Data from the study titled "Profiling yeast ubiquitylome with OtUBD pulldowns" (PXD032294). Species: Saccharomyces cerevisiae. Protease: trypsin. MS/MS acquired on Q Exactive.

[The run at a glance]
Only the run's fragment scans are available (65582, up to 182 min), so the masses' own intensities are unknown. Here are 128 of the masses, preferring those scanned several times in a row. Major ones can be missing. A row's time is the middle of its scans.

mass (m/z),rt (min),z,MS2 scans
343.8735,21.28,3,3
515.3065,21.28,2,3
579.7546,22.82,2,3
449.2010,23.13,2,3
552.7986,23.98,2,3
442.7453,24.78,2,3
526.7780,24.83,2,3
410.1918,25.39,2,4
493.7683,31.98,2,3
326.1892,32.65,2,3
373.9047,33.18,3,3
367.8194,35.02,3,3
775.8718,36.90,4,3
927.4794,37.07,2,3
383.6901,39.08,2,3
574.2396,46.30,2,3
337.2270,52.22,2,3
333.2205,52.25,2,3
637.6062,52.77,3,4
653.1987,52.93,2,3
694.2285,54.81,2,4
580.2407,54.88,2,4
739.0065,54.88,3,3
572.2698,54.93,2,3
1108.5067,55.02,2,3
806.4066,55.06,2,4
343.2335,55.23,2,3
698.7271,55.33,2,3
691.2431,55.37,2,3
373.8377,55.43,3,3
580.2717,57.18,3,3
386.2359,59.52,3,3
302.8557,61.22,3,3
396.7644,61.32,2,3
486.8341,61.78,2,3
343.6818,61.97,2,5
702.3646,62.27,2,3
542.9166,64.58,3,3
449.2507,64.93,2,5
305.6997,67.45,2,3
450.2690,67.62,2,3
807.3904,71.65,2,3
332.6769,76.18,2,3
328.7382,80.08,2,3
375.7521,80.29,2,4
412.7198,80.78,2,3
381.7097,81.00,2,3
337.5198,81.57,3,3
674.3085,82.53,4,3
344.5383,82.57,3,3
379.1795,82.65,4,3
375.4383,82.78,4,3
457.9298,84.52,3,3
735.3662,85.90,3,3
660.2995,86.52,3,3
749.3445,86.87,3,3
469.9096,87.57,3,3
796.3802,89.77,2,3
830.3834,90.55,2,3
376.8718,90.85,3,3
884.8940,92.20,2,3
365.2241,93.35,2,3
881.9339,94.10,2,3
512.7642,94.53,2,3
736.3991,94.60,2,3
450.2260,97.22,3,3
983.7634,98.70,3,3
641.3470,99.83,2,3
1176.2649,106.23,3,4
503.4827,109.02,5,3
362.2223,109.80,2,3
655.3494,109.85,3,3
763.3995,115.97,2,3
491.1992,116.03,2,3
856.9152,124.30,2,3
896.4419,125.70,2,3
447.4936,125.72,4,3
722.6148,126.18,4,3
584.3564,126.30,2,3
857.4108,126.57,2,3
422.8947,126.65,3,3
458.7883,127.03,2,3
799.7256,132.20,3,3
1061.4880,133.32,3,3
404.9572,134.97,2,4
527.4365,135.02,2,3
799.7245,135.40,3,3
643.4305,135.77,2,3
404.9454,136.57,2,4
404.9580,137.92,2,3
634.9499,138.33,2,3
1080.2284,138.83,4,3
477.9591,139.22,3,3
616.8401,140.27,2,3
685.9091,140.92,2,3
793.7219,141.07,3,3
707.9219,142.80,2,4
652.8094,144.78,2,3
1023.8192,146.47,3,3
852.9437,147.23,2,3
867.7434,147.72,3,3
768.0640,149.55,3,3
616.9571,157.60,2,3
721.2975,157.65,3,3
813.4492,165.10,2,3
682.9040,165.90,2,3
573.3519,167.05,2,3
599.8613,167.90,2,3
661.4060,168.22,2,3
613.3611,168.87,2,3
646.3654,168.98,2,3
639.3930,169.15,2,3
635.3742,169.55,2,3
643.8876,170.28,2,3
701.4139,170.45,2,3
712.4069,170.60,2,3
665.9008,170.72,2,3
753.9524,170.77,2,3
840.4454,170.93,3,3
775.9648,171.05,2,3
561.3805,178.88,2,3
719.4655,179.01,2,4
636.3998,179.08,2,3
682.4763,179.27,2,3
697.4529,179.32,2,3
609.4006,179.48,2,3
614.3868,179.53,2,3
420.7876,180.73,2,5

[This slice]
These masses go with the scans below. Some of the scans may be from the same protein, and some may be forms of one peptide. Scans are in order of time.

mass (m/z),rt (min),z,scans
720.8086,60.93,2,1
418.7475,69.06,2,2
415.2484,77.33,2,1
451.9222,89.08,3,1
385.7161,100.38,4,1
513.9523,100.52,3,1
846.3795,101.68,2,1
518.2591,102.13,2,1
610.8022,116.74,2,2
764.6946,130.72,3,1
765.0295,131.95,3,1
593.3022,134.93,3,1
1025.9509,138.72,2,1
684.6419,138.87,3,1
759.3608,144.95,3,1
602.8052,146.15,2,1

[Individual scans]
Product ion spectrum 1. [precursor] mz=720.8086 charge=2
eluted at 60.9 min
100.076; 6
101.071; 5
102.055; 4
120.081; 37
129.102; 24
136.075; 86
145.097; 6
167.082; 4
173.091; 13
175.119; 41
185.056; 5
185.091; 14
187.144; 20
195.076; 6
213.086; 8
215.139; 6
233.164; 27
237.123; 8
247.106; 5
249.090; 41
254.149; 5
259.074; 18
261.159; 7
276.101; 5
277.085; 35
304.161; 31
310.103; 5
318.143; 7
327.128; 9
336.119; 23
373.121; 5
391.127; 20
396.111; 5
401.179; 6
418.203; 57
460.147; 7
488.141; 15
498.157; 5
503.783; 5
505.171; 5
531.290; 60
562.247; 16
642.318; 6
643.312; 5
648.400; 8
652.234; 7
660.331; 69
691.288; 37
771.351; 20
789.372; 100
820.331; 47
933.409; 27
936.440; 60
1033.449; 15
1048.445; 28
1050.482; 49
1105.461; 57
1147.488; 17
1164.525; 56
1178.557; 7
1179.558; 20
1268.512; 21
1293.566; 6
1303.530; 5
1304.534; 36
Hits: {"M[Oxidation]ENNFEEINER": "99%"}
Protein: ER-retained PMA1-suppressing protein 1 (EPS1, P40557)
What each peak is:
102.055,immonium E
120.081,immonium F
175.119,y1
213.086,b2-64
249.090,a2
259.074,b2-18
277.085,b2
304.161,y2
327.128,b3-64
373.121,b3-18
391.127,b3
401.179,y3-17
418.203,y3
488.141,b4-17
505.171,b4
531.290,y4
642.318,y5-18
652.234,b5
660.331,y5
789.372,y6
936.440,y7
1033.449,y8-17
1050.482,y8
1164.525,y9
1293.566,y10

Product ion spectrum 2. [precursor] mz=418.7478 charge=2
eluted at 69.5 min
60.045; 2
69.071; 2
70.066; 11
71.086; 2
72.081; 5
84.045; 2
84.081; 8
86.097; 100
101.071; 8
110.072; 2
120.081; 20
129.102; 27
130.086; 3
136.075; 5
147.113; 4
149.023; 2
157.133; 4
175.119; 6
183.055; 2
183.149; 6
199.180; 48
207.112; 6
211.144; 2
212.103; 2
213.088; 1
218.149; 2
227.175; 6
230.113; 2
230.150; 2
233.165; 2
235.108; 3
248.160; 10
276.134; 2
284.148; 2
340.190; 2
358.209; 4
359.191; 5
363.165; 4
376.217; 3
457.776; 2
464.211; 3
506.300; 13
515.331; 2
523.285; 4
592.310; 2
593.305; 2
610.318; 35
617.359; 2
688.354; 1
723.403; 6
Hits: {"LISFQTK": "99%"}
Protein: ER-retained PMA1-suppressing protein 1 (EPS1, P40557)
What each peak is:
60.045,immonium S
84.045,immonium Q-17
84.081,immonium K-17
86.097,immonium L/I
101.071,immonium Q
120.081,immonium F
129.102,y1-18
130.086,y1-17
147.113,y1
199.180,a2
207.112,internal SF-28
212.103,internal QT-18
227.175,b2
230.113,internal QT
230.150,y2-18
235.108,internal SF
248.160,y2
276.134,internal FQ
358.209,y3-18
359.191,y3-17
363.165,internal SFQ
376.217,y3
464.211,internal SFQT
523.285,y4
592.310,y5-18
610.318,y5
723.403,y6

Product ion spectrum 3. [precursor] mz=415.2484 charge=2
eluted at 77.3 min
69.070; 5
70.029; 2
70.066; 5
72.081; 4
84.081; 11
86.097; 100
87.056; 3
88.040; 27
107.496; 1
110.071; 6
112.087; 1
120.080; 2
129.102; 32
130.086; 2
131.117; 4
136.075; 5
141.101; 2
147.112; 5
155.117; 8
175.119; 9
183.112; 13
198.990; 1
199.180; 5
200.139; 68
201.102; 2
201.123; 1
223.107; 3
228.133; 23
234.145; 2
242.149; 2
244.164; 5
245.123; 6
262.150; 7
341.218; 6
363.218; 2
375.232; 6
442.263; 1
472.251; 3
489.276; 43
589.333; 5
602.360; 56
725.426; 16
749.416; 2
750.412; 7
Hits: {"NLINLSR": "85%"}
Protein: ER-retained PMA1-suppressing protein 1 (EPS1, P40557) (or a close relative)
What each peak is:
86.097,immonium L/I
87.056,a1
112.087,immonium R-17
175.119,y1
183.112,internal LS-18
200.139,a2
201.123,internal LS
228.133,b2
245.123,y2-17
262.150,y2
341.218,b3
375.232,y3
472.251,y4-17
489.276,y4
602.360,y5

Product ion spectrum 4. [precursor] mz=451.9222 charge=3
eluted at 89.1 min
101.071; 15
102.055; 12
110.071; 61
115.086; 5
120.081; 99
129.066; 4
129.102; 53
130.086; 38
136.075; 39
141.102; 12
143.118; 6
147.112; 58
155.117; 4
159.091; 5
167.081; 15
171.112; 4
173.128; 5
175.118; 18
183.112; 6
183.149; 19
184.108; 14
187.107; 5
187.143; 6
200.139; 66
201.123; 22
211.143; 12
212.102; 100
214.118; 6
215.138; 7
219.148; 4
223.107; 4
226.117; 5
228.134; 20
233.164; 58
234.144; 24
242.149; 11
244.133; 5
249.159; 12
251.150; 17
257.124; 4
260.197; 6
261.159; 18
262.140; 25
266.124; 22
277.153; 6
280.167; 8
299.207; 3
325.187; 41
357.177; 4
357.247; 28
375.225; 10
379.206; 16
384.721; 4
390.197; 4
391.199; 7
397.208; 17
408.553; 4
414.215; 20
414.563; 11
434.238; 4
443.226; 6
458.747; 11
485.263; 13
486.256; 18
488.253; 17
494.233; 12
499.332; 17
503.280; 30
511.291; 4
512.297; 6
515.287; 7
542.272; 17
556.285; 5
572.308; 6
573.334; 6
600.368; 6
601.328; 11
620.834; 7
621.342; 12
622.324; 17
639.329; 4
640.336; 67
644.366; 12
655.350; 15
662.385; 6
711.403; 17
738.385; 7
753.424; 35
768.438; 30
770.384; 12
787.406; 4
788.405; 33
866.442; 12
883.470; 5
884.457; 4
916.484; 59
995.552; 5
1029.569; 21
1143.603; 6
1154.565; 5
Hits: {"IPNIYLHQIDK": "99%"}
Protein: ER-retained PMA1-suppressing protein 1 (EPS1, P40557)
What each peak is:
101.071,immonium Q
110.071,immonium H
129.102,y1-18
130.086,y1-17
136.075,immonium Y
147.112,y1
183.149,a2
211.143,b2
244.133,y2-18
262.140,y2
325.187,b3
357.177,internal QID
375.225,y3
379.206,internal LHQ
391.199,internal NIY
414.215,internal YLH
458.747,y7(2+)
485.263,y4-18
486.256,y4-17
494.233,internal HQID
503.280,y4
515.287,y8(2+)
542.272,internal YLHQ
572.308,y9(2+)
573.334,a5
601.328,b5
620.834,y10(2+)
622.324,y5-18
640.336,y5
753.424,y6
916.484,y7
1029.569,y8
1143.603,y9

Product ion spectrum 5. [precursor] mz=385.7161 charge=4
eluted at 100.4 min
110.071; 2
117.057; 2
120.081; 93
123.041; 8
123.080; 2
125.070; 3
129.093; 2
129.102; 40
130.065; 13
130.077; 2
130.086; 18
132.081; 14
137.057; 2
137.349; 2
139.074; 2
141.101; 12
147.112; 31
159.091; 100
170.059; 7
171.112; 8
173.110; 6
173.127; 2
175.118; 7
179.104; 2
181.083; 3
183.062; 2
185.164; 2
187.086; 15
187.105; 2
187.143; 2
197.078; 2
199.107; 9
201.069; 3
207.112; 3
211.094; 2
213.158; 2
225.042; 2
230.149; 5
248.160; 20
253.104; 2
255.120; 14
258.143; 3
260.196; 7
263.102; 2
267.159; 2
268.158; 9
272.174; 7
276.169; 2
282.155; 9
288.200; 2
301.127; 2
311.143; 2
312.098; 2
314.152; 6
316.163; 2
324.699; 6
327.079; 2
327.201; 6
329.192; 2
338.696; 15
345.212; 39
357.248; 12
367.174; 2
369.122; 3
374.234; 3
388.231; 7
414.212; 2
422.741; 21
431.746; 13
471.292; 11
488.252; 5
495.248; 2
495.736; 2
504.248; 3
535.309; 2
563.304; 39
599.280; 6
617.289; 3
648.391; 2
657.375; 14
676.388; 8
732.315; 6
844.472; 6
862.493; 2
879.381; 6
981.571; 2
Hits: {"ATRPHLVSFWPTK": "99%"}
Protein: ER-retained PMA1-suppressing protein 1 (EPS1, P40557)
What each peak is:
110.071,immonium H
120.081,immonium F
129.102,y1-18
130.086,y1-17
147.112,y1
159.091,immonium W
171.112,internal PT-28
173.110,y3(2+)
185.164,internal LV-28
187.105,internal VS
199.107,internal PT
213.158,internal LV
230.149,y2-18
248.160,y2
282.155,b5(2+)
327.201,y3-18
329.192,b3
338.696,b6(2+)
345.212,y3
388.231,b7(2+)
422.741,b8-18(2+)
431.746,b8(2+)
535.309,a5
563.304,b5
648.391,a6
676.388,b6
844.472,b8-18
862.493,b8

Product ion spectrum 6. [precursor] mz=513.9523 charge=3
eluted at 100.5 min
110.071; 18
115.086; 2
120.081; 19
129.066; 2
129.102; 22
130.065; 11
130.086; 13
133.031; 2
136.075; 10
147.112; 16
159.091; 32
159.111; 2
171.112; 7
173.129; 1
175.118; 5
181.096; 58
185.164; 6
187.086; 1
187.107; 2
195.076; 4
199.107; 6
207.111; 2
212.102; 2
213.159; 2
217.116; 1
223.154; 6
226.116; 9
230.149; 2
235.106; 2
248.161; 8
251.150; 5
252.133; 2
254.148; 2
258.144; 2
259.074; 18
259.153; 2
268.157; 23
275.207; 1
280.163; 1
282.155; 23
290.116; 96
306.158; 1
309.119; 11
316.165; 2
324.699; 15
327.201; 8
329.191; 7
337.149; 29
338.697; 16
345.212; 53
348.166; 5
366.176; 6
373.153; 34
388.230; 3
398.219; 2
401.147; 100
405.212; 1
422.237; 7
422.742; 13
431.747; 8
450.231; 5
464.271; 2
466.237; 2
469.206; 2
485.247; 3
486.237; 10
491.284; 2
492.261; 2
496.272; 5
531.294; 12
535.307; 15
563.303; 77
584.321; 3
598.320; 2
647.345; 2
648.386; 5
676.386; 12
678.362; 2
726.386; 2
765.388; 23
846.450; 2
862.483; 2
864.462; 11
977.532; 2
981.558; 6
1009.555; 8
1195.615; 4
The same neutral mass as scan 5, in a different charge state and at about the same time. Shared peaks include that scan's b6, b6(2+), b7(2+), b8, b8(2+), y1, y2 and y3.
Hits: {"ATRPHLVSFWPTK": "99%"}
Protein: ER-retained PMA1-suppressing protein 1 (EPS1, P40557)
What each peak is:
110.071,immonium H
120.081,immonium F
129.102,y1-18
130.086,y1-17
147.112,y1
159.091,immonium W
159.111,internal VS-28
171.112,internal PT-28
181.096,internal PT-18
185.164,internal LV-28
187.107,internal VS
199.107,internal PT
207.111,internal SF-28
213.159,internal LV
223.154,internal HL-28
230.149,y2-18
235.106,internal SF
248.161,y2
251.150,internal HL
282.155,b5(2+)
327.201,y3-18
329.191,b3
338.697,b6(2+)
345.212,y3
388.230,b7(2+)
422.742,b8-18(2+)
431.747,b8(2+)
496.272,b9-18(2+)
531.294,y4
535.307,a5
563.303,b5
598.320,b10(2+)
676.386,b6
678.362,y5
726.386,y12-17(2+)
765.388,y6
846.450,y7-18
862.483,b8
864.462,y7
977.532,y8
981.558,a9
1009.555,b9

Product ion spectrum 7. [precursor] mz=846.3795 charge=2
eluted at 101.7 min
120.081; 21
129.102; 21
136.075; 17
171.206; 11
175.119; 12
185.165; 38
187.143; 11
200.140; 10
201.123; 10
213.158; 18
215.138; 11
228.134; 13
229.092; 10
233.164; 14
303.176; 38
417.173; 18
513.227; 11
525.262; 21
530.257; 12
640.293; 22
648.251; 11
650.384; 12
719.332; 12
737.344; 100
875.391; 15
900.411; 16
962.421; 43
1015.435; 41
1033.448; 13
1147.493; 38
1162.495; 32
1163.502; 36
Hits: {"TSNNLFDYPN[Deamidated]GYSAK": "98%"}
Protein: ER-retained PMA1-suppressing protein 1 (EPS1, P40557)
What each peak is:
120.081,immonium F
129.102,y1-18
136.075,immonium Y
200.140,y2-18
201.123,y2-17
228.134,internal NL
229.092,internal NN
417.173,b4
513.227,b5-17
525.262,y5
530.257,b5
640.293,y6
719.332,y7-18
737.344,y7
900.411,y8
1015.435,y9
1162.495,y10
1163.502,y10 13C

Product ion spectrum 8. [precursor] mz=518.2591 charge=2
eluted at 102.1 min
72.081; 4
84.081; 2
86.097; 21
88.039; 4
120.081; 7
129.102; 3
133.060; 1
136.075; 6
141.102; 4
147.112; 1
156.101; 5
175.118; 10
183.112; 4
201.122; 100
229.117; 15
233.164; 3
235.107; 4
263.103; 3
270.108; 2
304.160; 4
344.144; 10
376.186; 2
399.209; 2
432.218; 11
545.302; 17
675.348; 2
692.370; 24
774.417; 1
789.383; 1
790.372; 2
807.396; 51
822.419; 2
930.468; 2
Hits: {"DIDFLQER": "99%"}
Protein: ER-retained PMA1-suppressing protein 1 (EPS1, P40557)
What each peak is:
86.097,immonium L/I
88.039,a1
120.081,immonium F
175.118,y1
201.122,a2
229.117,b2
235.107,internal DF-28
263.103,internal DF
304.160,y2
344.144,b3
376.186,internal IDF
432.218,y3
545.302,y4
675.348,y5-17
692.370,y5
789.383,y6-18
790.372,y6-17
807.396,y6

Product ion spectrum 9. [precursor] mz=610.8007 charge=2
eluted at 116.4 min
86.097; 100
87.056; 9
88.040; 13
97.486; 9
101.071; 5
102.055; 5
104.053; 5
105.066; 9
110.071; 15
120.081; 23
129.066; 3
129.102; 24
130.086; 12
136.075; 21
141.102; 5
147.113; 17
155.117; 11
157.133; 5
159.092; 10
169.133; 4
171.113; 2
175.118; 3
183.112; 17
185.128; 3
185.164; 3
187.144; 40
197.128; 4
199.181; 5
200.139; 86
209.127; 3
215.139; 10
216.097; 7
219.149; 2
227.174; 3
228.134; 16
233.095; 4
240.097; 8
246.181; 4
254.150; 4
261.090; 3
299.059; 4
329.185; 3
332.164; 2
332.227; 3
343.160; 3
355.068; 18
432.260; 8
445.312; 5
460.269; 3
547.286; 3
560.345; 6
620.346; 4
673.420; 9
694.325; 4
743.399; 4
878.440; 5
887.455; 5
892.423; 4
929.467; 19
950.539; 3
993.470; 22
Hits: {"NIDAIM[Oxidation]DWVK": "99%"}
Protein: ER-retained PMA1-suppressing protein 1 (EPS1, P40557)
What each peak is:
86.097,immonium L/I
87.056,a1
88.040,immonium D
104.053,immonium M
129.102,y1-18
130.086,y1-17
147.113,y1
157.133,internal AI-28
159.092,immonium W
185.128,internal AI
200.139,a2
228.134,b2
246.181,y2
332.164,internal AIM[Oxidation]
343.160,b3
432.260,y3
547.286,y4
694.325,y5
878.440,y7
929.467,y8-64
993.470,y8

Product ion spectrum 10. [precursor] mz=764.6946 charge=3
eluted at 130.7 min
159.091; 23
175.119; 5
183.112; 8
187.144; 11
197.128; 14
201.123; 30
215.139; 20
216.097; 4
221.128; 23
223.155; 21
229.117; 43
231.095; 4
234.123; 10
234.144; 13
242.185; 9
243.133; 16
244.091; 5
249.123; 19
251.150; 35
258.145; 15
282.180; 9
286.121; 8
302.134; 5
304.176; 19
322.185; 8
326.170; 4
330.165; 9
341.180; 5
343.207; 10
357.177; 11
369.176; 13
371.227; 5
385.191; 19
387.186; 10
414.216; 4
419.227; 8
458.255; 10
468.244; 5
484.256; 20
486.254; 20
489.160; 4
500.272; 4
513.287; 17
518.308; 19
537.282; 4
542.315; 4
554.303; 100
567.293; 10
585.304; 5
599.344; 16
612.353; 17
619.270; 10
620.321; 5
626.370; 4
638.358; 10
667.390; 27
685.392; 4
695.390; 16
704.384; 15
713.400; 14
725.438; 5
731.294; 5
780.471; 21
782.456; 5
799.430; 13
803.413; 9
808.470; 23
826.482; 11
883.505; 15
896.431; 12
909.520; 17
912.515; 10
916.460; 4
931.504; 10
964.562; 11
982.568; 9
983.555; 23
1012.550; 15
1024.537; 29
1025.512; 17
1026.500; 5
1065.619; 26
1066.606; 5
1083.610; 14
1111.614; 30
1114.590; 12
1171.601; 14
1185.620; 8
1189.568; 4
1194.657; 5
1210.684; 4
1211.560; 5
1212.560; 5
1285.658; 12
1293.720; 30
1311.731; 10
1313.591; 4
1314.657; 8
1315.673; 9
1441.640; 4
Hits: {"HLAPVWM[Oxidation]ETWEEFKEESK": "90%"}
Protein: ER-retained PMA1-suppressing protein 1 (EPS1, P40557)
What each peak is:
159.091,immonium W
223.155,a2
234.144,y2
251.150,b2
304.176,b3-18
322.185,b3
518.308,b5
620.321,y5
704.384,b6
896.431,y7
916.460,b8-64
1211.560,y9
1212.560,y9 13C
1441.640,y11

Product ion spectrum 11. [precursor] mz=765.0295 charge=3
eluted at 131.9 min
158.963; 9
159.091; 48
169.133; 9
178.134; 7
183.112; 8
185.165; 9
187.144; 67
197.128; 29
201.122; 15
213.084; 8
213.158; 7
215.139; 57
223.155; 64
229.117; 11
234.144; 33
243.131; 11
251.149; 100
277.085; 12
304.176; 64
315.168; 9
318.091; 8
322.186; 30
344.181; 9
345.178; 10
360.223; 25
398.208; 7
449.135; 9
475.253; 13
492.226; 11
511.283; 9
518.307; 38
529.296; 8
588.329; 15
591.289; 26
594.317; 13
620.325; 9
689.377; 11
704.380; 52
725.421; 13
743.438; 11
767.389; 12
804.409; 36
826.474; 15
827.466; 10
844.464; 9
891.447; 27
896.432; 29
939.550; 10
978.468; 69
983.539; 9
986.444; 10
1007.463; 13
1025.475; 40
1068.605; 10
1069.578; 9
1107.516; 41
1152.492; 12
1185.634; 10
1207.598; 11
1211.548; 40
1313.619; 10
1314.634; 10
Hits: {"HLAPVWM[Oxidation]ETWEEFKEESK at M+1": "98%"}
Protein: ER-retained PMA1-suppressing protein 1 (EPS1, P40557)
What each peak is:
159.091,immonium W
169.133,internal PV-28
197.128,internal PV
223.155,a2
234.144,y2
251.149,b2
277.085,internal M[Oxidation]E
304.176,b3-18
322.186,b3
345.178,y3-18
492.226,y4
518.307,b5
620.325,y5
704.380,b6
767.389,y6
896.432,y7
1007.463,y8-18
1025.475,y8
1211.548,y9

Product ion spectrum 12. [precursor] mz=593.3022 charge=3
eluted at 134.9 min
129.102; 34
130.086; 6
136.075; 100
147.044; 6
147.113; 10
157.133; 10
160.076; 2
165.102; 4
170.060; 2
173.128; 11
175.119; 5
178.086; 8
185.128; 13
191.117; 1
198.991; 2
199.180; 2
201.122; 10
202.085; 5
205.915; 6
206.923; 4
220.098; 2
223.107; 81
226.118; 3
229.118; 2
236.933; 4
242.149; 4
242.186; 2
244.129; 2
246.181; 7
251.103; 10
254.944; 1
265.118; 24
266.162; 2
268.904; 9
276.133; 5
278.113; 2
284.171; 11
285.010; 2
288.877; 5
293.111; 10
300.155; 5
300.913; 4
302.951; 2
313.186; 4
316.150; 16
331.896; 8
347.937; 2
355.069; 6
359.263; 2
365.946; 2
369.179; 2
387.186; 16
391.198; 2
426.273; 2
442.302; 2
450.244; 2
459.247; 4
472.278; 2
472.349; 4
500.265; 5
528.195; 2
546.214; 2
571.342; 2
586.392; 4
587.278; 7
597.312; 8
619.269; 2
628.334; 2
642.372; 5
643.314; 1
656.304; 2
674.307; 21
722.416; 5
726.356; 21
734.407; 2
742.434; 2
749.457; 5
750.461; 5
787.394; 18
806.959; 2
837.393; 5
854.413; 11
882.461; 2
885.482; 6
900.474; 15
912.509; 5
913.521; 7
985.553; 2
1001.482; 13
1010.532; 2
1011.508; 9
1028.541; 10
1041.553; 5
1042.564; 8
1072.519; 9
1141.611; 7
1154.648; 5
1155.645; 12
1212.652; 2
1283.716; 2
Hits: {"SYSDLAIQLISSTDHK": "99%"}
Protein: ER-retained PMA1-suppressing protein 1 (EPS1, P40557)
What each peak is:
129.102,y1-18
130.086,y1-17
136.075,immonium Y
147.113,y1
157.133,internal LA-28
173.128,internal IS-28
185.128,internal LA
201.122,internal IS
223.107,a2
229.118,internal DL
242.149,internal IQ
251.103,b2
266.162,y2-18
284.171,y2
300.155,internal DLA
313.186,internal AIQ
316.150,internal SDL
387.186,internal SDLA
426.273,internal LAIQ
587.278,y5
619.269,b6-18
656.304,y6-18
674.307,y6
787.394,y7
882.461,y8-18
900.474,y8
1010.532,y9-18
1011.508,y9-17
1028.541,y9
1141.611,y10
1212.652,y11
Probable second peptide in the scan: YESLKLEYYNLLVK, charge 3, m/z 592.33; its peaks: y2 246.181, b2 293.111, y3 359.263, y4 472.349, y5 586.392, b6 734.407, y6 749.457, y8 1041.553, y9 1154.648

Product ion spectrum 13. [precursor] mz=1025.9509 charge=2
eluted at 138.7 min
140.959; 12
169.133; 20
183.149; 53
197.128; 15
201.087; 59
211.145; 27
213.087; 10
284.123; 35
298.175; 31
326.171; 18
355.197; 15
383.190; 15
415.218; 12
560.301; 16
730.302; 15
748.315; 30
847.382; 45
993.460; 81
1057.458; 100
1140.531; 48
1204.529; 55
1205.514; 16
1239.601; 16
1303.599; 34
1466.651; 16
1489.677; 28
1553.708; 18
Hits: {"DGDPISYVFPGYSTTEM[Oxidation]R": "90%"}
Protein: ER-retained PMA1-suppressing protein 1 (EPS1, P40557)
What each peak is:
298.175,internal PIS
326.171,internal DPI
383.190,internal GDPI
730.302,b7-18
748.315,b7
847.382,b8
993.460,y9-64
1057.458,y9
1140.531,y10-64
1204.529,y10
1239.601,y11-64
1303.599,y11
1466.651,y12
1553.708,y13

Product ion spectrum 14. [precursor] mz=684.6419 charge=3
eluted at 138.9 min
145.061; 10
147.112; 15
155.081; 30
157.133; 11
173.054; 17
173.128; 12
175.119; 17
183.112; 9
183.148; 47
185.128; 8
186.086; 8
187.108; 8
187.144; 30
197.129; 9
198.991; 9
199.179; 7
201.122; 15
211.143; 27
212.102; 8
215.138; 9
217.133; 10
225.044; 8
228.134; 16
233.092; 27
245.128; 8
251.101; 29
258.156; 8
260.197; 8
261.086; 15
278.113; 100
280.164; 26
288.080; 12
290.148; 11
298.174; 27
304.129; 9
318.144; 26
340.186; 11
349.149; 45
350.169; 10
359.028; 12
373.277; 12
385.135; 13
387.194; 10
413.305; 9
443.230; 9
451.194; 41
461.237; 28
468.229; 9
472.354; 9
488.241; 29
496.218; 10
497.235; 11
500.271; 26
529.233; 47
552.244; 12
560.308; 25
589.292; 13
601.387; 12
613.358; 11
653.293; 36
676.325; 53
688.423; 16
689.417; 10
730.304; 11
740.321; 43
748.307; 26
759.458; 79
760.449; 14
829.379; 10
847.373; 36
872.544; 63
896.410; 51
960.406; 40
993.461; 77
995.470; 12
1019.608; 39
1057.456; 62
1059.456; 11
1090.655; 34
Hits: {"DGDPISYVFPGYSTTEM[Oxidation]R at M+1": "99%"}
Protein: ER-retained PMA1-suppressing protein 1 (EPS1, P40557)
What each peak is:
145.061,a2
173.054,b2
175.119,y1
258.156,y2-64
280.164,internal PIS-18
288.080,b3
298.174,internal PIS
318.144,y5-18(2+)
350.169,internal SYV
385.135,b4
387.194,y3-64
451.194,y3
461.237,internal PISY
488.241,y4-64
497.235,y9-64(2+)
529.233,y9(2+)
552.244,y4
560.308,internal PISYV
589.292,y5-64
653.293,y5
676.325,y6-64
730.304,b7-18
740.321,y6
748.307,b7
829.379,b8-18
847.373,b8
896.410,y8-64
960.406,y8
993.461,y9-64
1057.456,y9

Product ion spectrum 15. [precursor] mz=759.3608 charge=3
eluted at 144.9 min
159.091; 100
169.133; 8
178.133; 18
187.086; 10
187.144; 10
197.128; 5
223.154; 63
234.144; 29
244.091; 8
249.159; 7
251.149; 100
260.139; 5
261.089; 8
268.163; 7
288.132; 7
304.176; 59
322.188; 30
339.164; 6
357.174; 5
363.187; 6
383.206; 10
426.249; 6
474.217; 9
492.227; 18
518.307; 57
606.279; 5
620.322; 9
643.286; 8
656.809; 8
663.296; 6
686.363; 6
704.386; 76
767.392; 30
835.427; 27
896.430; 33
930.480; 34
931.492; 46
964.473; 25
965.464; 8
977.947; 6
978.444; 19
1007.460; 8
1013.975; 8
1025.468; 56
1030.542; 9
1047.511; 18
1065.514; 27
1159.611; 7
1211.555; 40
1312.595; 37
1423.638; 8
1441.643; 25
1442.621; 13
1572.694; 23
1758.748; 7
Compared with scan 10, the neutral mass is about 16.00 Da lighter. Shared peaks include scan 10's b3, b5, b6, y2, y5, y7, y9 and y11.
Hits: {"HLAPVWMETWEEFKEESK": "99%"}
Protein: ER-retained PMA1-suppressing protein 1 (EPS1, P40557)
What each peak is:
159.091,immonium W
169.133,internal PV-28
197.128,internal PV
223.154,a2
234.144,y2
251.149,b2
260.139,internal TW-28
261.089,internal ME
268.163,internal APV
288.132,internal TW
304.176,b3-18
322.188,b3
363.187,y3
383.206,internal PVW
474.217,y4-18
492.227,y4
518.307,b5
606.279,y9(2+)
620.322,y5
643.286,internal PVWME
656.809,y10(2+)
704.386,b6
767.392,y6
835.427,b7
896.430,y7
964.473,b8
977.947,y15(2+)
1007.460,y8-18
1025.468,y8
1047.511,b9-18
1065.514,b9
1211.555,y9
1312.595,y10
1423.638,y11-18
1441.643,y11
1572.694,y12
1758.748,y13

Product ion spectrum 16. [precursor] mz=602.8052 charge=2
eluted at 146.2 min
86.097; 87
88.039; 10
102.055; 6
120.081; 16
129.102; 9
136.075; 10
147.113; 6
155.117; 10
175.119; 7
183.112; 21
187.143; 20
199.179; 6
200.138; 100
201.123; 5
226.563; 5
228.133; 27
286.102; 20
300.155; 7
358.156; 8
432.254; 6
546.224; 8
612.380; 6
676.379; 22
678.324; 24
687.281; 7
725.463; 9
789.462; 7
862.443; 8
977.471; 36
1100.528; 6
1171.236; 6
Against scan 9, this peptide measures about 15.99 Da lighter. Shared peaks include scan 9's b2, y1 and y3. Shifted by that mass: scan 9's y5 to 678.324, y7 to 862.443, y8 to 977.471.
Hits: {"NIDAIMDWVK": "99%"}
Protein: ER-retained PMA1-suppressing protein 1 (EPS1, P40557)
What each peak is:
86.097,immonium L/I
88.039,immonium D
129.102,y1-18
147.113,y1
200.138,a2
228.133,b2
300.155,internal IDA
432.254,y3
678.324,y5
862.443,y7
977.471,y8

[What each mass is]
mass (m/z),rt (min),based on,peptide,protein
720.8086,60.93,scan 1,M[Oxidation]ENNFEEINER,EPS1
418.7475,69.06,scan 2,LISFQTK,EPS1
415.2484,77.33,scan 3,NLINLSR,EPS1 (or a close relative)
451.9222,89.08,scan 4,IPNIYLHQIDK,EPS1
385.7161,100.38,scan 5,ATRPHLVSFWPTK,EPS1
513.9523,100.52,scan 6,ATRPHLVSFWPTK,EPS1
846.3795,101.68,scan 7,TSNNLFDYPN[Deamidated]GYSAK,EPS1
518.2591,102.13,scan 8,DIDFLQER,EPS1
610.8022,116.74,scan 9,NIDAIM[Oxidation]DWVK,EPS1
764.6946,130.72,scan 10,HLAPVWM[Oxidation]ETWEEFKEESK,EPS1
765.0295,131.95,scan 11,HLAPVWM[Oxidation]ETWEEFKEESK at M+1,EPS1
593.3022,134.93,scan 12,SYSDLAIQLISSTDHK,EPS1
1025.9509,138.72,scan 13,DGDPISYVFPGYSTTEM[Oxidation]R,EPS1
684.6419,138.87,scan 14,DGDPISYVFPGYSTTEM[Oxidation]R at M+1,EPS1
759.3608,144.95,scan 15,HLAPVWMETWEEFKEESK,EPS1
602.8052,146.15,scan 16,NIDAIMDWVK,EPS1

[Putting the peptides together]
- Scans 1, 2, 3, 4, 5, 6, 7, 8, 9, 10, 11, 12, 13, 14, 15 and 16: 11 peptides of ER-retained PMA1-suppressing protein 1 (EPS1, P40557). These scans cover residues 65-82, 174-186, 266-280, 312-319, 356-373, 415-442, 460-482 and 506-516 of its 701 residues. 1 of the peptides could also come from a close relative.